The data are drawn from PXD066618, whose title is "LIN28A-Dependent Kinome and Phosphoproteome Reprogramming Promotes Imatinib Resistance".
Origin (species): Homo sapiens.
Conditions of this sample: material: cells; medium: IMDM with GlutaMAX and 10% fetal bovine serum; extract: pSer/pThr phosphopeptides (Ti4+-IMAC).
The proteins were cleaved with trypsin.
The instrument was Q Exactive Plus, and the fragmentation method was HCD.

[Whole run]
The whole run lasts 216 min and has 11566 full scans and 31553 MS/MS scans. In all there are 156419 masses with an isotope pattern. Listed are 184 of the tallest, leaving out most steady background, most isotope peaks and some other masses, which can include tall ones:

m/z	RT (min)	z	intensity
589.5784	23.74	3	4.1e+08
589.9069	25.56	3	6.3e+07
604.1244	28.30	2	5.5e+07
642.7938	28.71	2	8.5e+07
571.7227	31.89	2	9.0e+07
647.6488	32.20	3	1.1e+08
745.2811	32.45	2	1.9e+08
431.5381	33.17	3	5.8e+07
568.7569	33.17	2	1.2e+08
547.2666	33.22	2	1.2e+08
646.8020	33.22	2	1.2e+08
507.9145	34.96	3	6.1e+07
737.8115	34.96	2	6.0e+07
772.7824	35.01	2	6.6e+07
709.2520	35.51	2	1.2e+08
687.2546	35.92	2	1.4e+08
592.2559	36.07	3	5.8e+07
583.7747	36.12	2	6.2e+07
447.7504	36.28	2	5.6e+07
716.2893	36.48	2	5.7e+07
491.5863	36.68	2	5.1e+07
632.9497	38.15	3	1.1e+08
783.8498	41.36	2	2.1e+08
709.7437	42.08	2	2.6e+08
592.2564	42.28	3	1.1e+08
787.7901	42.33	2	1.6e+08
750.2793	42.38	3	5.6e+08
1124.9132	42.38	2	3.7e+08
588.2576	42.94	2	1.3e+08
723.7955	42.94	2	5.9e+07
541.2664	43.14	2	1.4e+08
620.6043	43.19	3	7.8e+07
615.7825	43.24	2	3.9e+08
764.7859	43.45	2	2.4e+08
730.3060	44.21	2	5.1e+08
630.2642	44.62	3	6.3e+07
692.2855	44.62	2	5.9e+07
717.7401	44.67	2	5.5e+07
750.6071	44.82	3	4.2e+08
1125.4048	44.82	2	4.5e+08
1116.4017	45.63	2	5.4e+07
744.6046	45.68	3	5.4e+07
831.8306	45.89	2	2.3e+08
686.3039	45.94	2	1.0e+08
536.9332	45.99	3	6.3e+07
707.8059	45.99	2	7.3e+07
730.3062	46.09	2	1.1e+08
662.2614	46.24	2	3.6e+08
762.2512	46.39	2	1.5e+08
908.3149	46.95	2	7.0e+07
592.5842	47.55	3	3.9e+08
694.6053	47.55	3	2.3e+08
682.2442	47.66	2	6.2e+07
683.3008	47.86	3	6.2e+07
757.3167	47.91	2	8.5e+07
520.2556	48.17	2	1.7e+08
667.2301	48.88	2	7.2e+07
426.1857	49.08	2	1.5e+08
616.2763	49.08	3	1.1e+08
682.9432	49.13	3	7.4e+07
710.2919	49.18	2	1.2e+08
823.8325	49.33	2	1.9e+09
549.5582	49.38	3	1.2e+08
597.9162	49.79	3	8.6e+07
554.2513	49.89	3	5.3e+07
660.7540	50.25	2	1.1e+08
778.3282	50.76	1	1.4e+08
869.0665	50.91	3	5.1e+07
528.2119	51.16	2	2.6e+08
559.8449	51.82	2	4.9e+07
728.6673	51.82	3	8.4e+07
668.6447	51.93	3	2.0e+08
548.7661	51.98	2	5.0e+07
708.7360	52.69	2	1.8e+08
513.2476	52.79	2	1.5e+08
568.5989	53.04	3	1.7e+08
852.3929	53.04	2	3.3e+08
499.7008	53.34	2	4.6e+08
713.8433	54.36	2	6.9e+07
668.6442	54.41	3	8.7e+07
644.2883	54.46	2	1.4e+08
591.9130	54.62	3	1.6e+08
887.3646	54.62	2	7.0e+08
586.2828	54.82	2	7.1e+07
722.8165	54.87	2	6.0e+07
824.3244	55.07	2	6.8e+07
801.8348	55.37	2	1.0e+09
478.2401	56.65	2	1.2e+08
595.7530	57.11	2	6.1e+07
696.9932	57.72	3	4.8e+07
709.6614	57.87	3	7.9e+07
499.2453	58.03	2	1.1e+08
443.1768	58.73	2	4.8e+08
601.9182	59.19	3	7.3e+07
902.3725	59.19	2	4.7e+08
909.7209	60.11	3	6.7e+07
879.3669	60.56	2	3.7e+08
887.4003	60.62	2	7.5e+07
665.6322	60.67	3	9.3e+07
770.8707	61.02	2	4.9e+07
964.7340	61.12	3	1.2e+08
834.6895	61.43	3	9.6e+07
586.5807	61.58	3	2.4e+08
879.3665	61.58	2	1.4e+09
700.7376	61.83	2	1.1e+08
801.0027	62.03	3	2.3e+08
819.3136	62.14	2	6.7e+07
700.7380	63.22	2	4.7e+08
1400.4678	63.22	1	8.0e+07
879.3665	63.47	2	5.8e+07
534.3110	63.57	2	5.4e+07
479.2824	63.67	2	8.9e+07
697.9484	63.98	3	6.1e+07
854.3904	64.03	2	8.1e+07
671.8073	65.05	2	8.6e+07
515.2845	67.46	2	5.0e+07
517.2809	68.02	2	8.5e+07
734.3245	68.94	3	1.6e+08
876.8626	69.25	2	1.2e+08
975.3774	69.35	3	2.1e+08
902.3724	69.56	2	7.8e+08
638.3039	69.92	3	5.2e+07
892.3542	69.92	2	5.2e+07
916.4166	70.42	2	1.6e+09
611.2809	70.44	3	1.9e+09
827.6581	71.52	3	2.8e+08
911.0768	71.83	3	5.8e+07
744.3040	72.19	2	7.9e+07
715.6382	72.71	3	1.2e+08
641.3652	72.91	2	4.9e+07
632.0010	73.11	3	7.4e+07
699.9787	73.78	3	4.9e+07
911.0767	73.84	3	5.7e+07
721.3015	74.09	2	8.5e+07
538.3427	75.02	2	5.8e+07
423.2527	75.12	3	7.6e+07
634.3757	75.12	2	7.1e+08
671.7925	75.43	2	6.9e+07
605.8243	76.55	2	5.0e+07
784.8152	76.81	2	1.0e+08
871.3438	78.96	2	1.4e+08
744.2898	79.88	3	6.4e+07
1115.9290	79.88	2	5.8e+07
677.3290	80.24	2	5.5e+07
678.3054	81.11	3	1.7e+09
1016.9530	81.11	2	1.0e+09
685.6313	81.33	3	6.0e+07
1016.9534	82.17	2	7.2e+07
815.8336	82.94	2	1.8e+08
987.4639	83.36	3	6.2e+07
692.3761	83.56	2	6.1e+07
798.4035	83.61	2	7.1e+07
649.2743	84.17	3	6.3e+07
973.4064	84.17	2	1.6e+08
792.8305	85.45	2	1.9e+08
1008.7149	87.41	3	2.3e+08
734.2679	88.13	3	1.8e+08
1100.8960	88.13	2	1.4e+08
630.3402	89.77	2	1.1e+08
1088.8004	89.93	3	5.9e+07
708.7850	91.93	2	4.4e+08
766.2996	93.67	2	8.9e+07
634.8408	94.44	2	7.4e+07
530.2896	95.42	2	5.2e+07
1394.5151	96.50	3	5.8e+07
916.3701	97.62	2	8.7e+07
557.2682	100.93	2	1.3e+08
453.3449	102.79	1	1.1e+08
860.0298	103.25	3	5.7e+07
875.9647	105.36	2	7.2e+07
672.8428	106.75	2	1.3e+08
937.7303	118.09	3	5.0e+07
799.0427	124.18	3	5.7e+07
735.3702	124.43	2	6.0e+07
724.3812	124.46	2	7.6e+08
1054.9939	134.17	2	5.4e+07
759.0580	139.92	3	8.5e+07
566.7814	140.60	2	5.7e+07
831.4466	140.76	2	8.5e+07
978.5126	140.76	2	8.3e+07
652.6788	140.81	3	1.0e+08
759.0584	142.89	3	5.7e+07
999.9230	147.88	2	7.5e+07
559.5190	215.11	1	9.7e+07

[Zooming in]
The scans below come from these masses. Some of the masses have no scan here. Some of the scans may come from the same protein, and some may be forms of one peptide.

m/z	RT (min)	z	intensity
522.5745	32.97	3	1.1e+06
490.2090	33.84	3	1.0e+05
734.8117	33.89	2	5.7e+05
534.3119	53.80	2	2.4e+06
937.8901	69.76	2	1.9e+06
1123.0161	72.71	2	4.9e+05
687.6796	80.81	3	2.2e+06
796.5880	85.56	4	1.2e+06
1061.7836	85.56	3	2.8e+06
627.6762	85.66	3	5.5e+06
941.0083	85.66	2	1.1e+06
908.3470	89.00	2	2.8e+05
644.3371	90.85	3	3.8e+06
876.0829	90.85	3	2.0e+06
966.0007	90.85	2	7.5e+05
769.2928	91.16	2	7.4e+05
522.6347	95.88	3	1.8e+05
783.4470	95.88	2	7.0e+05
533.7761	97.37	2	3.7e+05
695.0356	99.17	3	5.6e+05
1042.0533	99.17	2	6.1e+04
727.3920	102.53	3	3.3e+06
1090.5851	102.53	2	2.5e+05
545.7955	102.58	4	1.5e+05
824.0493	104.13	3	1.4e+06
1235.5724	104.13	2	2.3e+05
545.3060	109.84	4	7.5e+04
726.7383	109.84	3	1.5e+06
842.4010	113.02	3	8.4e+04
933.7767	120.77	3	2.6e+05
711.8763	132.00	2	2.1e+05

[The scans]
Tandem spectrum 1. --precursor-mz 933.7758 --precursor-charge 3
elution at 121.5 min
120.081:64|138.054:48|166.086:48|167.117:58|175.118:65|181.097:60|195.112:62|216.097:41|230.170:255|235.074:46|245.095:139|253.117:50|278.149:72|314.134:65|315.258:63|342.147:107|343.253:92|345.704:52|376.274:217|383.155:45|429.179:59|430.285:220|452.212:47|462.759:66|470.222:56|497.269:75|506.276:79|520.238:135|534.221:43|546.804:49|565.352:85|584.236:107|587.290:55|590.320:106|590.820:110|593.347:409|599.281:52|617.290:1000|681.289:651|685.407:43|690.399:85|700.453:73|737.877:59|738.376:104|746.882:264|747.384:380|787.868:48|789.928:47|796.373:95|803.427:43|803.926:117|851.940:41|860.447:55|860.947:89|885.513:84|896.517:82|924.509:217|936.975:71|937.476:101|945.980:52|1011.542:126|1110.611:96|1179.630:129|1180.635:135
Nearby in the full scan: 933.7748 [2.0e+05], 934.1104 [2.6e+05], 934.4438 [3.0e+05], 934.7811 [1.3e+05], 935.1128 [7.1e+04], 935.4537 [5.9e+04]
Rank 1: (+229.16)-LSYPPHSVS(+79.97)PTDINTSLPPM(+15.99)SSF
Estimated confidence: 98%
Also possible: none in contention
Protein: Transcription factor 12 (TCF12, Q99081)
Interpreted peaks:
m/z 617.290: y6-CH4SO
m/z 681.289: y6
m/z 593.347: b3
m/z 747.384: b12-H3PO4²⁺ 13C
m/z 746.882: b12-H3PO4²⁺
m/z 230.170: whole tag
m/z 430.285: b2
m/z 924.509: b6
m/z 245.095: internal PM(+15.99)
m/z 520.238: y5-CH4SO
m/z 1180.635: b9-H3PO4 13C
m/z 1179.630: b9-H3PO4
m/z 1011.542: b7
m/z 590.820: b9-H3PO4²⁺ 13C
m/z 342.147: internal PPM(+15.99)
m/z 584.236: y5
m/z 590.320: b9-H3PO4²⁺
m/z 1110.611: b8
m/z 343.253: b1
m/z 860.947: b14-H3PO4²⁺ 13C
m/z 690.399: b4
m/z 565.352: a3
m/z 896.517: a6
m/z 506.276: b7²⁺
m/z 497.269: b7-H2O²⁺
m/z 462.759: b6²⁺
m/z 314.134: internal PTD
m/z 120.081: imm. F
m/z 315.258: a1
m/z 195.112: internal PP
m/z 429.179: internal PPM(+15.99)S
m/z 167.117: internal PP-CO
m/z 860.447: b14-H3PO4²⁺
m/z 253.117: y2
m/z 546.804: b8-H2O²⁺
m/z 166.086: y1
m/z 235.074: internal M(+15.99)S
m/z 803.427: b13-H3PO4²⁺
m/z 216.097: internal NT

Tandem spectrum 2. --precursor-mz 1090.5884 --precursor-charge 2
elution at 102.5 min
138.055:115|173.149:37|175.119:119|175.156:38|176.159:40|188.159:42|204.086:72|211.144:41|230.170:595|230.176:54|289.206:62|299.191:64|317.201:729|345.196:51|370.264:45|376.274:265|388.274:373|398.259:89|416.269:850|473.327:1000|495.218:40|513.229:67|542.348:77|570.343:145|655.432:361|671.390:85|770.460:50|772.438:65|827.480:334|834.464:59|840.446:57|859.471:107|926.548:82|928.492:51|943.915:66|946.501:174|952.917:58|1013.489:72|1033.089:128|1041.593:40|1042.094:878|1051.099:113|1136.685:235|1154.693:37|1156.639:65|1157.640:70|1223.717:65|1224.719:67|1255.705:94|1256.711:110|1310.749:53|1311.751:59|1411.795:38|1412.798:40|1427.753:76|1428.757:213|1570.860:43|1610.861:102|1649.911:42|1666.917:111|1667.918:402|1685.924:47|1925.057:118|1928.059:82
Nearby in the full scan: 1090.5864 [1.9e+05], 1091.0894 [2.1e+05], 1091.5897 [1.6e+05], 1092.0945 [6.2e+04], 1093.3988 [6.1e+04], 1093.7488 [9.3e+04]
Rank 1: (+229.16)-SVPGTTSSPLVGDIS(+79.97)PK(+229.16)
Estimated confidence: 99%
Also possible: none in contention
Protein: Sex comb on midleg-like protein 2 (SCML2, Q9UQR0)
Interpreted peaks:
m/z 473.327: y2
m/z 416.269: b2
m/z 317.201: b1
m/z 230.170: whole tag
m/z 388.274: a2
m/z 655.432: y4-H3PO4
m/z 827.480: y6-H3PO4
m/z 376.274: y1
m/z 1136.685: y9-H3PO4
m/z 946.501: b8
m/z 570.343: b4
m/z 1666.917: y15-H3PO4
m/z 1256.711: b11 13C
m/z 859.471: b7
m/z 1255.705: b11
m/z 398.259: b2-H2O
m/z 671.390: b5
m/z 926.548: y7-H3PO4
m/z 542.348: y3-H3PO4
m/z 1427.753: b13
m/z 1157.640: b10 13C
m/z 1224.719: y10-H3PO4 13C
m/z 1223.717: y10-H3PO4
m/z 1156.639: b10
m/z 772.438: b6
m/z 289.206: a1
m/z 1311.751: y11-H3PO4 13C
m/z 1310.749: y11-H3PO4
m/z 928.492: b8-H2O
m/z 770.460: y5-H3PO4
m/z 211.144: internal PL
m/z 1412.798: y12-H3PO4 13C
m/z 1041.593: p-H3PO4²⁺
m/z 1411.795: y12-H3PO4

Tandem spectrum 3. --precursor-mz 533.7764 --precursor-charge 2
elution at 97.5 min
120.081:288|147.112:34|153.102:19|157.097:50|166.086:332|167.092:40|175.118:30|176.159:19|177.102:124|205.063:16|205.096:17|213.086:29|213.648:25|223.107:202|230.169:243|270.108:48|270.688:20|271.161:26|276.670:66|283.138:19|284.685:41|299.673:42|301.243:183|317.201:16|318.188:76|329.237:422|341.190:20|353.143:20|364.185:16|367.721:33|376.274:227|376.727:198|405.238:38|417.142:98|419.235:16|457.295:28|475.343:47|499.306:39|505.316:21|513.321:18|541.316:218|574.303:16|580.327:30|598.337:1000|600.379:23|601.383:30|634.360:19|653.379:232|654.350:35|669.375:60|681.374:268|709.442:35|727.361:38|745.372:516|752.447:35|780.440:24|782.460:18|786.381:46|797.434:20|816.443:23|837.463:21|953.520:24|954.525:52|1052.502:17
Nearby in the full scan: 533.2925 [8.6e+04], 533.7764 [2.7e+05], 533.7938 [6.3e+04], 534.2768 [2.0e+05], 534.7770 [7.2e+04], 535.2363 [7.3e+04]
Rank 1: (+229.16)-VPDGM(+15.99)VGF
Estimated confidence: 99%
Also possible: none in contention
Protein: Far upstream element-binding protein 1 (FUBP1, Q96AE4)
Interpreted peaks:
m/z 598.337: b4
m/z 745.372: b5
m/z 329.237: b1
m/z 166.086: y1
m/z 120.081: imm. F
m/z 681.374: b5-CH4SO
m/z 230.169: whole tag
m/z 541.316: b3
m/z 223.107: y2
m/z 301.243: a1
m/z 417.142: internal PDGM(+15.99)
m/z 157.097: internal VG
m/z 270.108: internal PDG
m/z 727.361: b5-H2O
m/z 580.327: b4-H2O
m/z 213.086: internal PD
m/z 780.440: b6-CH4SO
m/z 837.463: b7-CH4SO
m/z 513.321: a3
m/z 205.096: y2-H2O
m/z 205.063: internal GM(+15.99)

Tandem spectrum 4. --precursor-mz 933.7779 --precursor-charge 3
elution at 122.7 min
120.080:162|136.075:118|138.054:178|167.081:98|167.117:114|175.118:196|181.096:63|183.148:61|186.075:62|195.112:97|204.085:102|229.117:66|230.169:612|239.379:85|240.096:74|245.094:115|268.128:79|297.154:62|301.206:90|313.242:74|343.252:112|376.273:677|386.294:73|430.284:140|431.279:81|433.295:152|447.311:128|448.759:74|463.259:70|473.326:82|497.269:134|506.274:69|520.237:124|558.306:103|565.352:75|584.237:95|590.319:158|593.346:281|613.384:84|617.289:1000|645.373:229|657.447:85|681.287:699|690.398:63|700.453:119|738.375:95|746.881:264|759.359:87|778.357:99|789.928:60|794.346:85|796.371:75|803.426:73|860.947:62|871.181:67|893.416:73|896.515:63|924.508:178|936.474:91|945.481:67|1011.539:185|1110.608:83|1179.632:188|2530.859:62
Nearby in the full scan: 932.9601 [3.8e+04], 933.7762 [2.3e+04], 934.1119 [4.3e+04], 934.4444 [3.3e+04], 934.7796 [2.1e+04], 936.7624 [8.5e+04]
The same precursor as scan 1. Shared peaks include that scan's b3, b4, b6, b7, b7²⁺, b8, y5 and y6.
Rank 1: (+229.16)-LSYPPHSVS(+79.97)PTDINTSLPPM(+15.99)SSF
Estimated confidence: 99%
Also possible: none in contention
Protein: Transcription factor 12 (TCF12, Q99081)
Interpreted peaks:
m/z 617.289: y6-CH4SO
m/z 681.287: y6
m/z 230.169: whole tag
m/z 593.346: b3
m/z 746.881: b12-H3PO4²⁺
m/z 1179.632: b9-H3PO4
m/z 1011.539: b7
m/z 924.508: b6
m/z 120.080: imm. F
m/z 590.319: b9-H3PO4²⁺
m/z 430.284: b2
m/z 497.269: b7-H2O²⁺
m/z 520.237: y5-CH4SO
m/z 136.075: imm. Y
m/z 343.252: b1
m/z 584.237: y5
m/z 1110.608: b8
m/z 565.352: a3
m/z 803.426: b13-H3PO4²⁺
m/z 506.274: b7²⁺
m/z 690.398: b4
m/z 896.515: a6

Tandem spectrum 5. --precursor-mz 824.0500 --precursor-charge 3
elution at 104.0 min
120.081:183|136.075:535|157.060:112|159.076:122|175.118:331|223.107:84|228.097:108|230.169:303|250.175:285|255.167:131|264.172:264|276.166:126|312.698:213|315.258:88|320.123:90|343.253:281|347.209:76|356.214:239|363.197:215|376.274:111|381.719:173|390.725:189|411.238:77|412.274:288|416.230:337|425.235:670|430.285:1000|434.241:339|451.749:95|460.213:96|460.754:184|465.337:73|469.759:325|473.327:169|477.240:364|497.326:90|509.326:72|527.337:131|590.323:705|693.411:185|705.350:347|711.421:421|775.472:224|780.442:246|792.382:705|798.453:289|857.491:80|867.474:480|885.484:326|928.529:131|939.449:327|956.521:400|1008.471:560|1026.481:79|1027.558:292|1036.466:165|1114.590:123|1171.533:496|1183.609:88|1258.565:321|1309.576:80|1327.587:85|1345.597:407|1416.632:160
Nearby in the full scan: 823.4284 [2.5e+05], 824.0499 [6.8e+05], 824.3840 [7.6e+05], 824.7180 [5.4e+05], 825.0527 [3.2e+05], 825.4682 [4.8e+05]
Rank 1: (+229.16)-LSPPSSSAASSYS(+79.97)FSDLNSTR
Estimated confidence: 95%
Also possible: (+229.16)-LSPPSSSAASS(+79.97)YSFSDLNSTR (5%)
The fragments leave the site open.
Protein: Emerin (EMD, P50402)
Interpreted peaks (top candidate):
m/z 430.285: b2
m/z 590.323: y5
m/z 792.382: y7
m/z 1008.471: y9-H3PO4
m/z 136.075: imm. Y
m/z 1171.533: y10-H3PO4
m/z 867.474: b7-H2O
m/z 711.421: b5
m/z 1345.597: y12-H3PO4
m/z 956.521: b8
m/z 477.240: y4
m/z 705.350: y6
m/z 175.118: y1
m/z 939.449: y8
m/z 885.484: b7
m/z 1258.565: y11-H3PO4
m/z 230.169: whole tag
m/z 1027.558: b9
m/z 798.453: b6
m/z 412.274: b2-H2O
m/z 343.253: b1
m/z 780.442: b6-H2O
m/z 363.197: y3
m/z 693.411: b5-H2O
m/z 120.081: imm. F
m/z 1416.632: y13-H3PO4
m/z 928.529: a8
m/z 527.337: b3
m/z 276.166: y2
m/z 1114.590: b10
m/z 159.076: internal SA
m/z 460.213: y4-NH3
m/z 1183.609: b11-H2O
m/z 315.258: a1
m/z 857.491: a7
m/z 509.326: b3-H2O

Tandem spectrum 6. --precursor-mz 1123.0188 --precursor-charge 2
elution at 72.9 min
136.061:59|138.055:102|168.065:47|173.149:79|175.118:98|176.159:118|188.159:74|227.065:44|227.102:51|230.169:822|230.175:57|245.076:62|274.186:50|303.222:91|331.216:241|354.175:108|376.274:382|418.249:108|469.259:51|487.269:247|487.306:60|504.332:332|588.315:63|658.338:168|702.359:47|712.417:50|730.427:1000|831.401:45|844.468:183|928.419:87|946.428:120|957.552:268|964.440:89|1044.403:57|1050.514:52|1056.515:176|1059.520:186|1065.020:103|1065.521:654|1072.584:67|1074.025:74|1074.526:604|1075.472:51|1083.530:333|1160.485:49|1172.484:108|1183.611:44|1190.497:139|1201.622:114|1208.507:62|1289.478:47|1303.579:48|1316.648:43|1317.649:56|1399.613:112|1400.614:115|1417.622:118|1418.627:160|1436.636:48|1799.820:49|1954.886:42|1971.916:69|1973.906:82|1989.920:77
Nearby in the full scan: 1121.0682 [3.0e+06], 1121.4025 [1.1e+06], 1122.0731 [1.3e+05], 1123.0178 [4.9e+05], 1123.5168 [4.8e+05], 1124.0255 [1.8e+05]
Rank 1: (+229.16)-TSS(+79.97)TNEDEDLNPEQK(+229.16)
Estimated confidence: 80%
Also possible: (+229.16)-TSST(+79.97)NEDEDLNPEQK(+229.16) (20%)
The fragments leave the site open.
Protein: Transcription factor 12 (TCF12, Q99081)
Interpreted peaks (top candidate):
m/z 730.427: y4
m/z 230.169: whole tag
m/z 376.274: y1
m/z 504.332: y2
m/z 957.552: y6
m/z 487.269: b3-H3PO4
m/z 331.216: b1
m/z 844.468: y5
m/z 1418.627: b11-H3PO4 13C
m/z 1190.497: b9-H3PO4
m/z 946.428: b7-H3PO4
m/z 1417.622: b11-H3PO4
m/z 1201.622: y8
m/z 418.249: b2
m/z 303.222: a1
m/z 1074.025: p-H3PO4²⁺
m/z 1072.584: y7
m/z 588.315: b4-H3PO4
m/z 245.076: internal ED
m/z 487.306: y2-NH3
m/z 1044.403: b7
m/z 1317.649: y9 13C
m/z 1075.472: b8-H3PO4
m/z 227.102: internal PE
m/z 712.417: y4-H2O
m/z 1303.579: b10-H3PO4
m/z 702.359: b5-H3PO4
m/z 831.401: b6-H3PO4
m/z 227.065: internal ED-H2O
m/z 1183.611: y8-H2O
m/z 1316.648: y9

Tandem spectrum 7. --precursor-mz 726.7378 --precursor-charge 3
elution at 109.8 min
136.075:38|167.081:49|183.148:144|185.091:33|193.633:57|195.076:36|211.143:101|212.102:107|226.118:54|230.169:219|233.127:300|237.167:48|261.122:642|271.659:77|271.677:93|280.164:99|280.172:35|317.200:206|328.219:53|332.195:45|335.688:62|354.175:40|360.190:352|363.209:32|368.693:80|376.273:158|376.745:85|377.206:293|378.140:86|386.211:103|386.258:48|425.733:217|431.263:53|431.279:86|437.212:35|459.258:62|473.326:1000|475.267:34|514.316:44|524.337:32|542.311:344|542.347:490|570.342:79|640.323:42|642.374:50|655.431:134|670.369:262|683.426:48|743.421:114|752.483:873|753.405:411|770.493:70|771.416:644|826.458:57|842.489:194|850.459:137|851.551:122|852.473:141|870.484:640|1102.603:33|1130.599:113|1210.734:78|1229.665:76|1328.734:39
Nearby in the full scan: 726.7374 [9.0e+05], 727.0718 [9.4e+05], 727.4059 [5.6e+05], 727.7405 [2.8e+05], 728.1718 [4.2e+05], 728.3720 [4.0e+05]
Rank 1: (+229.16)-SPQQTVPYVVPLS(+79.97)PK(+229.16)
Estimated confidence: 99%
Also possible: none in contention
Protein: Sex comb on midleg-like protein 2 (SCML2, Q9UQR0)
Interpreted peaks:
m/z 473.326: y2
m/z 752.483: y5-H3PO4
m/z 771.416: b5
m/z 261.122: internal PY
m/z 870.484: b6
m/z 542.347: y3-H3PO4
m/z 753.405: y4
m/z 360.190: internal VPY
m/z 542.311: b3
m/z 233.127: internal PY-CO
m/z 377.206: y4²⁺
m/z 670.369: b4
m/z 230.169: whole tag
m/z 425.733: y5²⁺
m/z 317.200: b1
m/z 842.489: a6
m/z 376.273: y1
m/z 183.148: internal PL-CO
m/z 852.473: b6-H2O
m/z 850.459: y5
m/z 655.431: y4-H3PO4
m/z 851.551: y6-H3PO4
m/z 743.421: a5
m/z 1130.599: b8
m/z 211.143: internal PL
m/z 271.677: y3-H3PO4²⁺
m/z 378.140: internal PLS(+79.97)
m/z 376.745: y5-H3PO4²⁺
m/z 368.693: y4-NH3²⁺
m/z 1210.734: y9-H3PO4
m/z 1229.665: b9
m/z 459.258: internal VPYV
m/z 226.118: internal PQ
m/z 328.219: y4-H3PO4²⁺
m/z 642.374: a4
m/z 237.167: y2²⁺
m/z 386.258: a2
m/z 514.316: a3
m/z 640.323: y3
m/z 354.175: internal PQQ
m/z 1328.734: b10
m/z 136.075: imm. Y
m/z 475.267: y6²⁺
m/z 1102.603: a8

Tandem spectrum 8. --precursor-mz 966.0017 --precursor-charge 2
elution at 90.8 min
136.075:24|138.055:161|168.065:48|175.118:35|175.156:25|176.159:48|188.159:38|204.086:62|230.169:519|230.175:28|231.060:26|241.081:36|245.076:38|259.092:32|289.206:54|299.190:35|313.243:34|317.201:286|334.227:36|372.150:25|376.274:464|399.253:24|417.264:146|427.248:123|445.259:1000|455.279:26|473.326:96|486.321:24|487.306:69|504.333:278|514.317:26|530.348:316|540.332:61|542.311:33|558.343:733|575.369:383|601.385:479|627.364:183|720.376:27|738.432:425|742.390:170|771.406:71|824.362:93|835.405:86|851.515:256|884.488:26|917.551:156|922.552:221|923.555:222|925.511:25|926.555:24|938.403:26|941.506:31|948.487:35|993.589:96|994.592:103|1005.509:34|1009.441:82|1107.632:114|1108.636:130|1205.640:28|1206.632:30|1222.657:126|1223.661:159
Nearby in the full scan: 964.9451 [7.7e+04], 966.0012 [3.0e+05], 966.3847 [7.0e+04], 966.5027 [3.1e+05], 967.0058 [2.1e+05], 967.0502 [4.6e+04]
Rank 1: (+229.16)-SQIC(+47.98)DNAALYAQK(+229.16)
Estimated confidence: 90%
Also possible: none in contention
Protein: Exportin-2 (CSE1L, P55060)
Interpreted peaks:
m/z 445.259: b2
m/z 558.343: b3
m/z 230.169: whole tag
m/z 376.274: y1
m/z 738.432: y4
m/z 575.369: y3
m/z 530.348: a3
m/z 317.201: b1
m/z 504.333: y2
m/z 851.515: y5
m/z 923.555: y6 13C
m/z 922.552: y6
m/z 1223.661: y9 13C
m/z 417.264: a2
m/z 1108.636: y8 13C
m/z 1222.657: y9
m/z 427.248: b2-H2O
m/z 1107.632: y8
m/z 994.592: y7 13C
m/z 993.589: y7
m/z 824.362: b5
m/z 1009.441: b7
m/z 487.306: y2-NH3
m/z 540.332: b3-H2O
m/z 289.206: a1
m/z 1205.640: y9-NH3
m/z 938.403: b6
m/z 372.150: internal DNAA
m/z 486.321: y2-H2O
m/z 136.075: imm. Y

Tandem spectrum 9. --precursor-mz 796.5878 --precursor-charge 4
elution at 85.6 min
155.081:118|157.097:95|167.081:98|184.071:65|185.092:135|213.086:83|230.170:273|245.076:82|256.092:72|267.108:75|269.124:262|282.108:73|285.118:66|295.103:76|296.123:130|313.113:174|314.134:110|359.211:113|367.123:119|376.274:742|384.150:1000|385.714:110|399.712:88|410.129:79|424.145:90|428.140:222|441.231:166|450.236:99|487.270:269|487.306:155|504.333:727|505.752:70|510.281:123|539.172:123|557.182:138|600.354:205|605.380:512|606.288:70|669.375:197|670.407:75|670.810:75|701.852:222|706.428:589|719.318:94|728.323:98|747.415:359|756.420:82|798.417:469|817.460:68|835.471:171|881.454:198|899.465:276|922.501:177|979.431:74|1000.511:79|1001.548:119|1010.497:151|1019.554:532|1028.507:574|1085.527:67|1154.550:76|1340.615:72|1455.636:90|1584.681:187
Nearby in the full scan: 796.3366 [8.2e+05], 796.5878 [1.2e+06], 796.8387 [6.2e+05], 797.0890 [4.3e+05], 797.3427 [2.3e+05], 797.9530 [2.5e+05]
Rank 1: (+229.16)-EQLS(+79.97)ETEGS(+79.97)GEDEPGNDPSETTQK(+229.16) via the M+1 peak
Estimated confidence: 95%
Also possible: none in contention
Protein: Ubiquitin carboxyl-terminal hydrolase 4 (USP4, Q13107)
Interpreted peaks:
m/z 384.150: internal PGND
m/z 376.274: y1
m/z 504.333: y2
m/z 706.428: y4
m/z 1028.507: b7-H3PO4
m/z 1019.554: y7
m/z 605.380: y3
m/z 798.417: b5-H3PO4
m/z 899.465: b6-H3PO4
m/z 230.170: whole tag
m/z 487.270: b2
m/z 269.124: internal PGN
m/z 701.852: y11²⁺
m/z 600.354: b3
m/z 669.375: b4-H3PO4
m/z 922.501: y6
m/z 835.471: y5
m/z 487.306: y2-NH3
m/z 185.092: internal PS
m/z 296.123: internal PSE-H2O
m/z 510.281: y7²⁺
m/z 1001.548: y7-H2O
m/z 155.081: internal PG
m/z 359.211: b1
m/z 314.134: internal PSE
m/z 167.081: internal PS-H2O
m/z 157.097: internal PS-CO
m/z 213.086: internal DP
m/z 245.076: internal ED
m/z 410.129: internal LS(+79.97)E
m/z 979.431: b6-H2O
m/z 817.460: y5-H2O
m/z 1085.527: b8-H3PO4

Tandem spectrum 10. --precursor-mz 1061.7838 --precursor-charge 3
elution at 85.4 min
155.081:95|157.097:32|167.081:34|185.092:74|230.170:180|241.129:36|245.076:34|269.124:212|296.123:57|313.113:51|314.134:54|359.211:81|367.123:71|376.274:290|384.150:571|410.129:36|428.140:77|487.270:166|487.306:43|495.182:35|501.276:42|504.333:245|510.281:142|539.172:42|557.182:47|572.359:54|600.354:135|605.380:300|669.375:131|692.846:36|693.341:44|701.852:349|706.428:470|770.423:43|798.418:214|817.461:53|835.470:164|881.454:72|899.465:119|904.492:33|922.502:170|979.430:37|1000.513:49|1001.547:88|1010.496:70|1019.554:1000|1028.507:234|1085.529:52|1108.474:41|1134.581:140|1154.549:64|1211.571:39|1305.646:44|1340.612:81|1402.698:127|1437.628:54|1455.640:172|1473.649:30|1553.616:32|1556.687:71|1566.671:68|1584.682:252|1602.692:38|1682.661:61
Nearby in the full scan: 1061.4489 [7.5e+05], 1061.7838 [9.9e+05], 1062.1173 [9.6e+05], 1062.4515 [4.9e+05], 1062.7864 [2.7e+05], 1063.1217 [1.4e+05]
Rank 1: (+229.16)-EQLS(+79.97)ETEGS(+79.97)GEDEPGNDPSETTQK(+229.16) via the M+1 peak
Estimated confidence: 95%
Also possible: none in contention
Protein: Ubiquitin carboxyl-terminal hydrolase 4 (USP4, Q13107)
Interpreted peaks:
m/z 1019.554: y7
m/z 384.150: internal PGND
m/z 706.428: y4
m/z 701.852: y11²⁺
m/z 605.380: y3
m/z 376.274: y1
m/z 504.333: y2
m/z 1028.507: b7-H3PO4
m/z 798.418: b5-H3PO4
m/z 269.124: internal PGN
m/z 230.170: whole tag
m/z 922.502: y6
m/z 487.270: b2
m/z 835.470: y5
m/z 510.281: y7²⁺
m/z 1134.581: y8
m/z 600.354: b3
m/z 669.375: b4-H3PO4
m/z 1402.698: y11
m/z 899.465: b6-H3PO4
m/z 155.081: internal PG
m/z 1001.547: y7-H2O
m/z 359.211: b1
m/z 185.092: internal PS
m/z 1682.661: b13-H3PO4
m/z 296.123: internal PSE-H2O
m/z 314.134: internal PSE
m/z 572.359: a3
m/z 817.461: y5-H2O
m/z 1085.529: b8-H3PO4
m/z 1305.646: y10
m/z 693.341: y11-NH3²⁺
m/z 487.306: y2-NH3
m/z 501.276: y7-H2O²⁺
m/z 1108.474: b7-H2O
m/z 979.430: b6-H2O
m/z 692.846: y11-H2O²⁺
m/z 410.129: internal LS(+79.97)E
m/z 245.076: internal ED
m/z 167.081: internal PS-H2O
m/z 904.492: y6-H2O
m/z 157.097: internal PS-CO
m/z 1553.616: b12-H3PO4

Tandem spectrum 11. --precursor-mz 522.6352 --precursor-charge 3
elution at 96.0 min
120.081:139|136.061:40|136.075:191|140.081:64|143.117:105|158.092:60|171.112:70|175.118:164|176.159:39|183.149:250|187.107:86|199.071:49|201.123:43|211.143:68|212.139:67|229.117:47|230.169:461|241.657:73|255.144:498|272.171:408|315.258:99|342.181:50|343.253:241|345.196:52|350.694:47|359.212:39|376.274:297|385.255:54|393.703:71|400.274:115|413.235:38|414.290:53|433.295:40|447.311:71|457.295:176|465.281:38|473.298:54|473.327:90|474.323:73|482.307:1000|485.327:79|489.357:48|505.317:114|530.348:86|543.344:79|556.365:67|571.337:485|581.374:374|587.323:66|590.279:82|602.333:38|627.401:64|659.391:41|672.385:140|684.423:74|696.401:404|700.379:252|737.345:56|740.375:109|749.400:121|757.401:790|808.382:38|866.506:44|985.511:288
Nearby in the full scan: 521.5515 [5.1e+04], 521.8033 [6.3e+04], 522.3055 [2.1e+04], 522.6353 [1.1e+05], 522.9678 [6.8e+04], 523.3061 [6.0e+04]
Rank 1: (+229.16)-IGGNEGIDVPIPR
Estimated confidence: 99%
Also possible: none in contention
Protein: Far upstream element-binding protein 1 (FUBP1, Q96AE4)
Interpreted peaks:
m/z 482.307: y4
m/z 757.401: b6
m/z 255.144: y2-NH3
m/z 571.337: b4
m/z 230.169: whole tag
m/z 272.171: y2
m/z 696.401: y6
m/z 581.374: y5
m/z 985.511: b8
m/z 700.379: b5
m/z 183.149: internal PI-CO
m/z 343.253: b1
m/z 457.295: b3
m/z 175.118: y1
m/z 672.385: a5
m/z 400.274: b2
m/z 740.375: b6-NH3
m/z 143.117: internal GI-CO
m/z 315.258: a1
m/z 543.344: a4
m/z 241.657: y4²⁺
m/z 171.112: internal GI
m/z 211.143: internal PI
m/z 158.092: y1-NH3
m/z 385.255: y3
m/z 229.117: internal ID
m/z 866.506: y8
m/z 201.123: internal ID-CO
m/z 465.281: y4-NH3

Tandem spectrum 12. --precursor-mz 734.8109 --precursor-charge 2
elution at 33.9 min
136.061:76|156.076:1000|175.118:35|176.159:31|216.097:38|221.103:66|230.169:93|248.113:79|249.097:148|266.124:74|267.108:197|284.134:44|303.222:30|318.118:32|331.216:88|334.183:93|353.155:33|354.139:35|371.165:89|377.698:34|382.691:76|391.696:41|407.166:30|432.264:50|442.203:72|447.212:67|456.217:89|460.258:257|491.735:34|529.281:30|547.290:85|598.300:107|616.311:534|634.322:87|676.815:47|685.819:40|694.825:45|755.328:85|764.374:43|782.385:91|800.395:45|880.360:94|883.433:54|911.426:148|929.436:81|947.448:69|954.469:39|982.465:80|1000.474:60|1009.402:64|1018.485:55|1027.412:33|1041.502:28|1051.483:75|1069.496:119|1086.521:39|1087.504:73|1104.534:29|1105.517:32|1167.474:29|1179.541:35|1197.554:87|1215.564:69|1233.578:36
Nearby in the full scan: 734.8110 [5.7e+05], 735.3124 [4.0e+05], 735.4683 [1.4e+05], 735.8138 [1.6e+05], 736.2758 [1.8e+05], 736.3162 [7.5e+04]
Rank 1: (+229.16)-TESS(+79.97)PSEASQH
Estimated confidence: 95%
Also possible: none in contention
Protein: Sex comb on midleg-like protein 2 (SCML2, Q9UQR0)
Interpreted peaks:
m/z 156.076: y1
m/z 616.311: b4-H3PO4
m/z 460.258: b2
m/z 267.108: y2-NH3
m/z 880.360: b6-H2O
m/z 230.169: whole tag
m/z 371.165: y3
m/z 331.216: b1
m/z 755.328: y7
m/z 547.290: b3
m/z 929.436: b7-H3PO4
m/z 266.124: y2-H2O
m/z 1087.504: b9-H3PO4
m/z 442.203: y4
m/z 1215.564: b10-H3PO4
m/z 1009.402: b7-H2O
m/z 1000.474: b8-H3PO4
m/z 432.264: a2
m/z 800.395: b6-H3PO4
m/z 284.134: y2
m/z 685.819: p-H3PO4²⁺
m/z 216.097: internal SQ
m/z 354.139: y3-NH3
m/z 1027.412: b7
m/z 353.155: y3-H2O
m/z 529.281: b3-H2O
m/z 303.222: a1
m/z 1167.474: b9-H2O

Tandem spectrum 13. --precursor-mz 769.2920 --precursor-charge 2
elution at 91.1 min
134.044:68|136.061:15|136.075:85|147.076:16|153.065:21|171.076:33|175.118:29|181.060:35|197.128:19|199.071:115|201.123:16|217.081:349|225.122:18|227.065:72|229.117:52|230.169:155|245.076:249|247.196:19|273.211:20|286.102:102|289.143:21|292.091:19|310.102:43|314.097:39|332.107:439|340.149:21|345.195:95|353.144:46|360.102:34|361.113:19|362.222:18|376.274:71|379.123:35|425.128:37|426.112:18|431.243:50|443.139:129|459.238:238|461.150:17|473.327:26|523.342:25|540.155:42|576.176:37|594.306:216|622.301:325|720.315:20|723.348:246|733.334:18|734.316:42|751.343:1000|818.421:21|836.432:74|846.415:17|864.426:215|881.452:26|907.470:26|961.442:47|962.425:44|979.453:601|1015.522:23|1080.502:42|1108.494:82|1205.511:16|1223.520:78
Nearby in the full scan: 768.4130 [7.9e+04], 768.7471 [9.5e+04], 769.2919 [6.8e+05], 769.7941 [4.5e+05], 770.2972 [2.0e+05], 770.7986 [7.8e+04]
Rank 1: (+229.16)-DNYELDEDT(+79.97)D
Estimated confidence: 99%
Also possible: none in contention
Protein: Zinc finger MYM-type protein 2 (ZMYM2, Q9UBW7)
Interpreted peaks:
m/z 751.343: b4
m/z 979.453: b6
m/z 332.107: y3-H3PO4
m/z 217.081: y2-H3PO4
m/z 622.301: b3
m/z 245.076: internal DE
m/z 723.348: a4
m/z 459.238: b2
m/z 594.306: a3
m/z 864.426: b5
m/z 230.169: whole tag
m/z 345.195: b1
m/z 136.075: imm. Y
m/z 1108.494: b7
m/z 1223.520: b8
m/z 836.432: a5
m/z 227.065: internal DE-H2O
m/z 134.044: y1
m/z 229.117: internal LD
m/z 431.243: a2
m/z 961.442: b6-H2O
m/z 962.425: b6-NH3
m/z 734.316: b4-NH3
m/z 1080.502: a7
m/z 576.176: y5-H3PO4
m/z 360.102: internal DED
m/z 733.334: b4-H2O
m/z 846.415: b5-H2O
m/z 461.150: y4-H3PO4
m/z 201.123: internal LD-CO
m/z 1205.511: b8-H2O

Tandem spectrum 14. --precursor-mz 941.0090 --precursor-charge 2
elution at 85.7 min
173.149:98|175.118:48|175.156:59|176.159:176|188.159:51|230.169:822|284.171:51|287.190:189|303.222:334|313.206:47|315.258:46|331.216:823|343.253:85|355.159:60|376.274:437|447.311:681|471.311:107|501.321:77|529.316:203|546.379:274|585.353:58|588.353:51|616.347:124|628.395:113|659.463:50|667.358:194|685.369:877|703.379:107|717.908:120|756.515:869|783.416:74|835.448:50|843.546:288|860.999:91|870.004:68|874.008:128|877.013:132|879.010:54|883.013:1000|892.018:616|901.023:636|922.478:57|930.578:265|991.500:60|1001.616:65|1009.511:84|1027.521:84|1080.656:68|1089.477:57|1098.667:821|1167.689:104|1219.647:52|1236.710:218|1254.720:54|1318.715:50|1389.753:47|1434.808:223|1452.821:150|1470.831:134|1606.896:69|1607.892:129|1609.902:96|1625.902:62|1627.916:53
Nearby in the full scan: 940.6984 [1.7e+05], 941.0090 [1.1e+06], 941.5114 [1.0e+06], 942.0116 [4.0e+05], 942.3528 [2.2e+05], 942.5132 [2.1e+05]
Rank 1: (+229.16)-TPTSS(+79.97)PASSPLVAK(+229.16)
Estimated confidence: 99%
Also possible: none in contention
Protein: Ribosomal RNA processing protein 1 homolog B (RRP1B, Q14684)
Interpreted peaks:
m/z 685.369: b5-H3PO4
m/z 756.515: y5
m/z 331.216: b1
m/z 230.169: whole tag
m/z 1098.667: y9
m/z 447.311: y2
m/z 892.018: p-H3PO4²⁺
m/z 376.274: y1
m/z 303.222: a1
m/z 843.546: y6
m/z 546.379: y3
m/z 930.578: y7
m/z 529.316: b3
m/z 1452.821: y13-H3PO4
m/z 616.347: b4
m/z 1167.689: y10-H3PO4
m/z 1027.521: b9-H3PO4
m/z 1080.656: y9-H2O
m/z 1001.616: y8
m/z 1254.720: y11-H3PO4
m/z 588.353: a4
m/z 659.463: y4

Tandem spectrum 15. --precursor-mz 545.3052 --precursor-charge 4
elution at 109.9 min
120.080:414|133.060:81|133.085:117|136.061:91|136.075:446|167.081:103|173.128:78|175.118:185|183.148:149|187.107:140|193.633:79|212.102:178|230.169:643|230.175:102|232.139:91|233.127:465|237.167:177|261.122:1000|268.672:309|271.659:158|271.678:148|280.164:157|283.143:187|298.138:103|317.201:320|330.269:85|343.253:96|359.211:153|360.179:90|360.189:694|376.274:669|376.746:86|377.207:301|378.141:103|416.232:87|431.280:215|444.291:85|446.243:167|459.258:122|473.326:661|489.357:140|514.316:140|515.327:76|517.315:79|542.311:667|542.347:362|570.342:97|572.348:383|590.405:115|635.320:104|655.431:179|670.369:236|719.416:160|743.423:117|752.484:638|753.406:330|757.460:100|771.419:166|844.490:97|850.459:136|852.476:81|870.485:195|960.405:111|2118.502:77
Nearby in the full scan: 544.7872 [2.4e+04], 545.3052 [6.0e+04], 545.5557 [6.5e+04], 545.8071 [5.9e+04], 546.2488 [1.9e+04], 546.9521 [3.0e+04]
Same neutral mass as scan 7, in a different charge state and at about the same time. The peaks in common include scan 7's b5, b6, y1, y2, y2²⁺, y4, y4²⁺ and y5.
Rank 1: (+229.16)-SPQQTVPYVVPLS(+79.97)PK(+229.16)
Estimated confidence: 99%
Also possible: none in contention
Protein: Sex comb on midleg-like protein 2 (SCML2, Q9UQR0)
Interpreted peaks:
m/z 261.122: internal PY
m/z 360.189: internal VPY
m/z 376.274: y1
m/z 542.311: b3
m/z 473.326: y2
m/z 230.169: whole tag
m/z 752.484: y5-H3PO4
m/z 233.127: internal PY-CO
m/z 136.075: imm. Y
m/z 542.347: y3-H3PO4
m/z 753.406: y4
m/z 317.201: b1
m/z 377.207: y4²⁺
m/z 670.369: b4
m/z 870.485: b6
m/z 655.431: y4-H3PO4
m/z 237.167: y2²⁺
m/z 771.419: b5
m/z 271.678: y3-H3PO4²⁺
m/z 514.316: a3
m/z 850.459: y5
m/z 459.258: internal VPYV
m/z 743.423: a5
m/z 378.141: internal PLS(+79.97)
m/z 376.746: y5-H3PO4²⁺
m/z 852.476: b6-H2O

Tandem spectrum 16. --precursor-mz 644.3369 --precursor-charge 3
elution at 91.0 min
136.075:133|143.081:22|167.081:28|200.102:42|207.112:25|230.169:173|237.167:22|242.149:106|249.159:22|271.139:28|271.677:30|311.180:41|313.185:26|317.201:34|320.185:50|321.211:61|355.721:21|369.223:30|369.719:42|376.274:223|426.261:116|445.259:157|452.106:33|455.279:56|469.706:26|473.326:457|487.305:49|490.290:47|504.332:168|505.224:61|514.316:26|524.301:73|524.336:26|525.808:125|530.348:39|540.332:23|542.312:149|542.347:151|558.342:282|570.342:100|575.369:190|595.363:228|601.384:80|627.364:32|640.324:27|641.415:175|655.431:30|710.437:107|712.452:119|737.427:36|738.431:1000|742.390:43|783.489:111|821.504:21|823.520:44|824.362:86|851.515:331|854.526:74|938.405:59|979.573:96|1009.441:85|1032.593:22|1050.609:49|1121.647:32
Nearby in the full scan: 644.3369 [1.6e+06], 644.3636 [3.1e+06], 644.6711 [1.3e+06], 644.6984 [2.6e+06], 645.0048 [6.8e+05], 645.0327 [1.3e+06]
Same neutral mass as scan 8, in a different charge state and at about the same time. Shared peaks include scan 8's b5, b6, b7, y1, y2, y3, y4 and y5.
Rank 1: (+229.16)-SQIC(+47.98)DNAALYAQK(+229.16)
Estimated confidence: 90%
Also possible: none in contention
Protein: Exportin-2 (CSE1L, P55060)
Interpreted peaks:
m/z 738.431: y4
m/z 851.515: y5
m/z 558.342: b3
m/z 376.274: y1
m/z 575.369: y3
m/z 230.169: whole tag
m/z 504.332: y2
m/z 445.259: b2
m/z 136.075: imm. Y
m/z 426.261: y5²⁺
m/z 242.149: internal QI
m/z 824.362: b5
m/z 1009.441: b7
m/z 938.405: b6
m/z 487.305: y2-NH3
m/z 200.102: internal AQ
m/z 369.719: y4²⁺
m/z 530.348: a3
m/z 317.201: b1
m/z 452.106: internal C(+47.98)DNA
m/z 540.332: b3-H2O
m/z 143.081: internal AA

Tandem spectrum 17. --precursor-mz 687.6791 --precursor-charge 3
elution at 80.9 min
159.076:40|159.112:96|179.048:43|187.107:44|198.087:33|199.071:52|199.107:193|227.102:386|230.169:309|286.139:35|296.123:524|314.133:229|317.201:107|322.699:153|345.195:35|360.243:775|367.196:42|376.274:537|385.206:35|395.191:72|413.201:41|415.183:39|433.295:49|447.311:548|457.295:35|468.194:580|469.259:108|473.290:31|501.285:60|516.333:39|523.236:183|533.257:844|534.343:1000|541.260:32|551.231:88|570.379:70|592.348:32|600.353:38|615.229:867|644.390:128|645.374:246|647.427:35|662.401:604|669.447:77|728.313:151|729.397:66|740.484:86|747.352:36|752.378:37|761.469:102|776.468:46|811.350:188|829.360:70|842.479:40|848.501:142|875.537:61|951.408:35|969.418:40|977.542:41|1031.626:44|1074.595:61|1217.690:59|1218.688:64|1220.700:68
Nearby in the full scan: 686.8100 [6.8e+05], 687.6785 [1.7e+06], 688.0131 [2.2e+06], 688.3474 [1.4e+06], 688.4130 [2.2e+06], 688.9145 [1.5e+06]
Rank 1: (+229.16)-SC(+47.98)M(+15.99)LTGTPESVQSAK(+229.16)
Estimated confidence: 90%
Also possible: none in contention
Protein: Far upstream element-binding protein 1 (FUBP1, Q96AE4)
Interpreted peaks:
m/z 534.343: y3
m/z 615.229: b3
m/z 662.401: y4
m/z 468.194: b2
m/z 447.311: y2
m/z 376.274: y1
m/z 296.123: internal PES-H2O
m/z 227.102: internal PE
m/z 230.169: whole tag
m/z 645.374: y4-NH3
m/z 314.133: internal PES
m/z 199.107: internal TP
m/z 811.350: b5-H2O
m/z 322.699: y4-H2O²⁺
m/z 728.313: b4
m/z 848.501: y6
m/z 644.390: y4-H2O
m/z 317.201: b1
m/z 761.469: y5
m/z 159.112: internal SV-CO
m/z 551.231: b3-CH4SO
m/z 829.360: b5
m/z 1074.595: y8
m/z 187.107: internal SV
m/z 413.201: internal PESV
m/z 977.542: y7
m/z 969.418: b7-H2O
m/z 159.076: internal TG
m/z 516.333: y3-H2O
m/z 415.183: internal TPES
m/z 541.260: internal PESVQ

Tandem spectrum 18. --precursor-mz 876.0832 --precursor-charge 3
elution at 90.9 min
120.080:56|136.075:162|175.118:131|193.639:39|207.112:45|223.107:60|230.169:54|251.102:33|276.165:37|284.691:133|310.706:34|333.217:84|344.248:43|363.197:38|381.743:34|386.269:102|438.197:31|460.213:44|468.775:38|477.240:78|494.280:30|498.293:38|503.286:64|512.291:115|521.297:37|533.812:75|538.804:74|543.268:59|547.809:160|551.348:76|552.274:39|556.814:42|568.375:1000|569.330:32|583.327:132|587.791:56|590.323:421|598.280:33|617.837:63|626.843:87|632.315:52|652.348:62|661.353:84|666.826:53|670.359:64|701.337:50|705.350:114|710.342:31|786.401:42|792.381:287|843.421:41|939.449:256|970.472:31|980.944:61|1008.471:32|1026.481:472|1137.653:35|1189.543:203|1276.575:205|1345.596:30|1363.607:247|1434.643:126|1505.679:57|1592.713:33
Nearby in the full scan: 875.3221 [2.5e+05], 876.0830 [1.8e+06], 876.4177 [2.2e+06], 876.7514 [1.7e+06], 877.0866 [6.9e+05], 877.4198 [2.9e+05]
Compared with scan 5, the neutral mass is about 156.10 Da heavier. Recurring here: scan 5's y1, y2, y3, y4, y5, y6, y7 and y8.
Rank 1: (+229.16)-RLS(+79.97)PPSSSAASSYSFSDLNSTR
Estimated confidence: 99%
Also possible: none in contention
Protein: Emerin (EMD, P50402)
Interpreted peaks:
m/z 568.375: b3-H3PO4
m/z 1026.481: y9
m/z 590.323: y5
m/z 792.381: y7
m/z 939.449: y8
m/z 1363.607: y12
m/z 1276.575: y11
m/z 1189.543: y10
m/z 136.075: imm. Y
m/z 547.809: b9-H3PO4²⁺
m/z 284.691: b3-H3PO4²⁺
m/z 583.327: b10-H3PO4²⁺
m/z 175.118: y1
m/z 1434.643: y13
m/z 512.291: b8-H3PO4²⁺
m/z 705.350: y6
m/z 386.269: b1
m/z 626.843: b11-H3PO4²⁺
m/z 333.217: b4-H3PO4²⁺
m/z 477.240: y4
m/z 670.359: b12-H3PO4²⁺
m/z 980.944: y19²⁺
m/z 223.107: internal SY-CO
m/z 1505.679: y14
m/z 120.080: imm. F
m/z 587.791: b9-H2O²⁺
m/z 230.169: whole tag
m/z 666.826: b11-H2O²⁺
m/z 632.315: b10²⁺
m/z 460.213: y4-NH3
m/z 843.421: p-H3PO4³⁺
m/z 193.639: b1²⁺
m/z 552.274: b8-H2O²⁺
m/z 468.775: b7-H3PO4²⁺
m/z 363.197: y3
m/z 276.165: y2
m/z 381.743: b5-H3PO4²⁺
m/z 251.102: internal SY
m/z 1592.713: y15
m/z 1008.471: y9-H2O
m/z 710.342: b12-H2O²⁺
m/z 1345.596: y12-H2O

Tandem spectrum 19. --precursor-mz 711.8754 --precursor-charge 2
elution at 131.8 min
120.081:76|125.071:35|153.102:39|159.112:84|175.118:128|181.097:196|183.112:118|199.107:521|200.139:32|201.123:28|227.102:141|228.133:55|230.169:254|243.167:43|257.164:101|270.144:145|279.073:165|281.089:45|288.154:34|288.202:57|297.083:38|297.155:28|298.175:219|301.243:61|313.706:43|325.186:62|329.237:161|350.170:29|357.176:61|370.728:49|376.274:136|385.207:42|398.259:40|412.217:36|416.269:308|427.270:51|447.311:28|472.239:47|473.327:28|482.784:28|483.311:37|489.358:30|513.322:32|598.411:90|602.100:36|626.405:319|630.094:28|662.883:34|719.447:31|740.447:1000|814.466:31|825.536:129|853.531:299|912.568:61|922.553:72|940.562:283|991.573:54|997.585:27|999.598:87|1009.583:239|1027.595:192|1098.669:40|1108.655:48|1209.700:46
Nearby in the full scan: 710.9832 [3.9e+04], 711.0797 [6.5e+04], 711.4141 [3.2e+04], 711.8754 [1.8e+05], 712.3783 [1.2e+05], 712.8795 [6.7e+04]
Rank 1: (+229.16)-VSPLNLSSVT(+79.97)P
Estimated confidence: 99%
Also possible: none in contention
Protein: Cell division cycle protein 23 homolog (CDC23, Q9UJX2)
Interpreted peaks:
m/z 740.447: b5
m/z 199.107: y2-H3PO4
m/z 626.405: b4
m/z 416.269: b2
m/z 853.531: b6
m/z 940.562: b7
m/z 230.169: whole tag
m/z 1009.583: b8-H2O
m/z 298.175: y3-H3PO4
m/z 1027.595: b8
m/z 279.073: y2-H2O
m/z 329.237: b1
m/z 270.144: internal LSS-H2O
m/z 825.536: a6
m/z 183.112: internal LS-H2O
m/z 598.411: a4
m/z 999.598: a8
m/z 922.553: b7-H2O
m/z 325.186: internal PLN
m/z 301.243: a1
m/z 912.568: a7
m/z 228.133: internal LN
m/z 1108.655: b9-H2O
m/z 472.239: y5-H3PO4
m/z 1209.700: b10-H3PO4
m/z 281.089: internal VT(+79.97)
m/z 385.207: y4-H3PO4
m/z 398.259: b2-H2O
m/z 297.083: y2
m/z 412.217: internal SPLN
m/z 662.883: p-H3PO4²⁺
m/z 288.154: internal LSS
m/z 200.139: internal LN-CO
m/z 513.322: b3
m/z 201.123: internal LS

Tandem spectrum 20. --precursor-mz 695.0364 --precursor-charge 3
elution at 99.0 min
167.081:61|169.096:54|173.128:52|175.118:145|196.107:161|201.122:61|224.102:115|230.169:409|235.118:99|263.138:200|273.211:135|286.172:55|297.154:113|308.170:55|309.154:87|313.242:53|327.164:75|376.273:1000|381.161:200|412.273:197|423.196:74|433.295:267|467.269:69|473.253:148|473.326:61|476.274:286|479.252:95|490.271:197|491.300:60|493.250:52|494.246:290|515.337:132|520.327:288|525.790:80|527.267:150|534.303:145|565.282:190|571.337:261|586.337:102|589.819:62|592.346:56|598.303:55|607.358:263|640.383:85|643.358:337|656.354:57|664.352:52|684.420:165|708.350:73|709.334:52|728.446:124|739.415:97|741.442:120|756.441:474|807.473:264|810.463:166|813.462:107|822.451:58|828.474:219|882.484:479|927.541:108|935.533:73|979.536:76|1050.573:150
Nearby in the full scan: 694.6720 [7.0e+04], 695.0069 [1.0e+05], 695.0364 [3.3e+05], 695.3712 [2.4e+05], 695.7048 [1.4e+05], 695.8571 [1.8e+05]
Rank 1: (+229.16)-QDLGLGS(+79.97)PAQLSSSGK(+229.16)
Estimated confidence: 99%
Also possible: none in contention
Protein: Transcription factor 12 (TCF12, Q99081)
Interpreted peaks:
m/z 376.273: y1
m/z 882.484: b7-H3PO4
m/z 756.441: b5
m/z 230.169: whole tag
m/z 643.358: b4
m/z 520.327: y3
m/z 433.295: y2
m/z 807.473: y6
m/z 607.358: y4
m/z 1050.573: b9-H3PO4
m/z 473.253: b2
m/z 728.446: a5
m/z 297.154: internal PAQ
m/z 813.462: b6
m/z 586.337: b3
m/z 739.415: b5-NH3
m/z 979.536: b8-H3PO4
m/z 935.533: y7
m/z 201.122: internal LS
m/z 169.096: internal PA
m/z 173.128: internal LS-CO

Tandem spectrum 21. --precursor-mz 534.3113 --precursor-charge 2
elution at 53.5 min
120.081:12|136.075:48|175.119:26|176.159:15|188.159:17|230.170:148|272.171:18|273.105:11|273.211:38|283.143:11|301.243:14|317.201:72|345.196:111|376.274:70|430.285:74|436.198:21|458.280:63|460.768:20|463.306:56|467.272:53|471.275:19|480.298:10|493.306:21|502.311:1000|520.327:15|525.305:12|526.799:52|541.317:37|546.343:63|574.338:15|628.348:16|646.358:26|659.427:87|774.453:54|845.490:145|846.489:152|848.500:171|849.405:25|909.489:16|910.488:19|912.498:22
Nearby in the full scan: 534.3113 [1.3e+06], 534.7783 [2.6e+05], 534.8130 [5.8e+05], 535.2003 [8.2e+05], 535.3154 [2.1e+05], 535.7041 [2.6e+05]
Rank 1: none found

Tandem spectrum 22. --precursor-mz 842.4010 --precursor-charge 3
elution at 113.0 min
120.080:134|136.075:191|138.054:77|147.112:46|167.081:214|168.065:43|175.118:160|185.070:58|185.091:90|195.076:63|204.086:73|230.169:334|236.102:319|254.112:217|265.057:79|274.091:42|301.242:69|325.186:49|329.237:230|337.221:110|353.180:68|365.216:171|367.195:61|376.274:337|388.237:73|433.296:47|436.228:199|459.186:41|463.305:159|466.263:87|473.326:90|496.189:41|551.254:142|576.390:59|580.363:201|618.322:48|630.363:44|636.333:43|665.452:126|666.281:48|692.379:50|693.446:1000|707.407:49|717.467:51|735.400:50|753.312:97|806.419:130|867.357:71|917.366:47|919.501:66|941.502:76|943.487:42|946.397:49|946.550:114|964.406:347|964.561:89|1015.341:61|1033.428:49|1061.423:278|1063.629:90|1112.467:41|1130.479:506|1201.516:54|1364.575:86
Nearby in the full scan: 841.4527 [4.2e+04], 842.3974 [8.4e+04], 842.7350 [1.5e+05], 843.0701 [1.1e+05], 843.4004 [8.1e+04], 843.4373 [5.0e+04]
Rank 1: (+229.16)-VPPGLPSSVYAPS(+79.97)PNSDDFNR
Estimated confidence: 99%
Also possible: none in contention
Protein: Transcription factor 12 (TCF12, Q99081)
Interpreted peaks:
m/z 693.446: b5
m/z 1130.479: y10-H3PO4
m/z 964.406: y8
m/z 230.169: whole tag
m/z 329.237: b1
m/z 167.081: internal PS-H2O
m/z 580.363: b4
m/z 436.228: y3
m/z 136.075: imm. Y
m/z 365.216: internal PPGL
m/z 175.118: y1
m/z 551.254: y4
m/z 120.080: imm. F
m/z 665.452: a5
m/z 946.550: b8-H2O
m/z 753.312: y6
m/z 1063.629: b9
m/z 185.091: internal PS
m/z 964.561: b8
m/z 1364.575: y12-H3PO4
m/z 265.057: internal PS(+79.97)
m/z 867.357: y7
m/z 301.242: a1
m/z 1201.516: y11-H3PO4
m/z 1033.428: y9-H3PO4
m/z 946.397: y8-H2O
m/z 666.281: y5

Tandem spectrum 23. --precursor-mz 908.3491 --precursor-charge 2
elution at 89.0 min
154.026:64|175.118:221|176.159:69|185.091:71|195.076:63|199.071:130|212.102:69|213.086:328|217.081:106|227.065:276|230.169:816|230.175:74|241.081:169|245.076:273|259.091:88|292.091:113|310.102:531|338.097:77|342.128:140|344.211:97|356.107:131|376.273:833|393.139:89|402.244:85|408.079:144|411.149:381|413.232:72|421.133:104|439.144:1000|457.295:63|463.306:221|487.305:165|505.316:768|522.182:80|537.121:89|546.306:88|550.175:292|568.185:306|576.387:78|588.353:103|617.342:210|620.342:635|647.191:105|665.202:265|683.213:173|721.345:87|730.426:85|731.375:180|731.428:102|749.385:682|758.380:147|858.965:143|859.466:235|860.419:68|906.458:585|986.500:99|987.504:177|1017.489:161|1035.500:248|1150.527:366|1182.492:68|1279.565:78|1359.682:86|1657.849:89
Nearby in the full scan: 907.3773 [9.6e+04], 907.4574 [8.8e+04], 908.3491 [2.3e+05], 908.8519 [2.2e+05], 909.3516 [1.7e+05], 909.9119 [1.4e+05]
Rank 1: no peptide assigned

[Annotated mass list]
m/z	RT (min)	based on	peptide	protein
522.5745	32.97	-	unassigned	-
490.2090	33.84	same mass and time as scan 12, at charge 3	(+229.16)-TESS(+79.97)PSEASQH	SCML2
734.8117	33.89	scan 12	(+229.16)-TESS(+79.97)PSEASQH	SCML2
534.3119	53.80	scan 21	unassigned	-
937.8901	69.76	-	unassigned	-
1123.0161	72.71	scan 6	(+229.16)-TSS(+79.97)TNEDEDLNPEQK(+229.16) (site uncertain)	TCF12
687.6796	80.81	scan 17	(+229.16)-SC(+47.98)M(+15.99)LTGTPESVQSAK(+229.16)	FUBP1
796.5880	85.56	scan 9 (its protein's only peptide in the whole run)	(+229.16)-EQLS(+79.97)ETEGS(+79.97)GEDEPGNDPSETTQK(+229.16) via the M+1 peak	USP4 (rests on one peptide)
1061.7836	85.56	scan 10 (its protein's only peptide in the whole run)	(+229.16)-EQLS(+79.97)ETEGS(+79.97)GEDEPGNDPSETTQK(+229.16) via the M+1 peak	USP4 (rests on one peptide)
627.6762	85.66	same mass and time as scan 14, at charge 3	(+229.16)-TPTSS(+79.97)PASSPLVAK(+229.16)	RRP1B
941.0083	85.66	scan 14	(+229.16)-TPTSS(+79.97)PASSPLVAK(+229.16)	RRP1B
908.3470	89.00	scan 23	unassigned	-
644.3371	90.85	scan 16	(+229.16)-SQIC(+47.98)DNAALYAQK(+229.16)	CSE1L
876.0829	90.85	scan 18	(+229.16)-RLS(+79.97)PPSSSAASSYSFSDLNSTR	EMD
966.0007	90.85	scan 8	(+229.16)-SQIC(+47.98)DNAALYAQK(+229.16)	CSE1L
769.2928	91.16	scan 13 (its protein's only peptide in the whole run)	(+229.16)-DNYELDEDT(+79.97)D	ZMYM2 (rests on one peptide)
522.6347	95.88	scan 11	(+229.16)-IGGNEGIDVPIPR	FUBP1
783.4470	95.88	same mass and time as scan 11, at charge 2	(+229.16)-IGGNEGIDVPIPR	FUBP1
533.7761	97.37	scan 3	(+229.16)-VPDGM(+15.99)VGF	FUBP1
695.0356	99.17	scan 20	(+229.16)-QDLGLGS(+79.97)PAQLSSSGK(+229.16)	TCF12
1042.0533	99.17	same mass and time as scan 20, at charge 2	(+229.16)-QDLGLGS(+79.97)PAQLSSSGK(+229.16)	TCF12
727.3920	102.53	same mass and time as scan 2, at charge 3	(+229.16)-SVPGTTSSPLVGDIS(+79.97)PK(+229.16)	SCML2
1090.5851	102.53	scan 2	(+229.16)-SVPGTTSSPLVGDIS(+79.97)PK(+229.16)	SCML2
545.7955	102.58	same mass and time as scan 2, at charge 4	(+229.16)-SVPGTTSSPLVGDIS(+79.97)PK(+229.16)	SCML2
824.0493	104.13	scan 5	(+229.16)-LSPPSSSAASSYS(+79.97)FSDLNSTR (site uncertain)	EMD
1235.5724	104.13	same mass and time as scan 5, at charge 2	(+229.16)-LSPPSSSAASSYS(+79.97)FSDLNSTR (site uncertain)	EMD
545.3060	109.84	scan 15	(+229.16)-SPQQTVPYVVPLS(+79.97)PK(+229.16)	SCML2
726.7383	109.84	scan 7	(+229.16)-SPQQTVPYVVPLS(+79.97)PK(+229.16)	SCML2
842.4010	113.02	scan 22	(+229.16)-VPPGLPSSVYAPS(+79.97)PNSDDFNR	TCF12
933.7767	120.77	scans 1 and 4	(+229.16)-LSYPPHSVS(+79.97)PTDINTSLPPM(+15.99)SSF	TCF12
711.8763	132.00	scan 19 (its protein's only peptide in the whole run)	(+229.16)-VSPLNLSSVT(+79.97)P	CDC23 (rests on one peptide)

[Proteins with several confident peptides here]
- Scans 1, 4, 6, 20 and 22: 4 peptides of Transcription factor 12 (TCF12, Q99081). These scans cover residues 136-151, 186-206, 275-297 and 557-571 of its 682 residues.
- Scans 2, 7, 12 and 15: 3 peptides of Sex comb on midleg-like protein 2 (SCML2, Q9UQR0). These scans cover residues 253-263, 499-513 and 576-592 of its 700 residues.
- Scans 3, 11 and 17: 3 peptides of Far upstream element-binding protein 1 (FUBP1, Q96AE4). These scans cover residues 107-114, 147-161 and 272-284 of its 644 residues.
- Scans 5 and 18: 2 peptides of Emerin (EMD, P50402). These scans cover residues 47-68 of its 254 residues.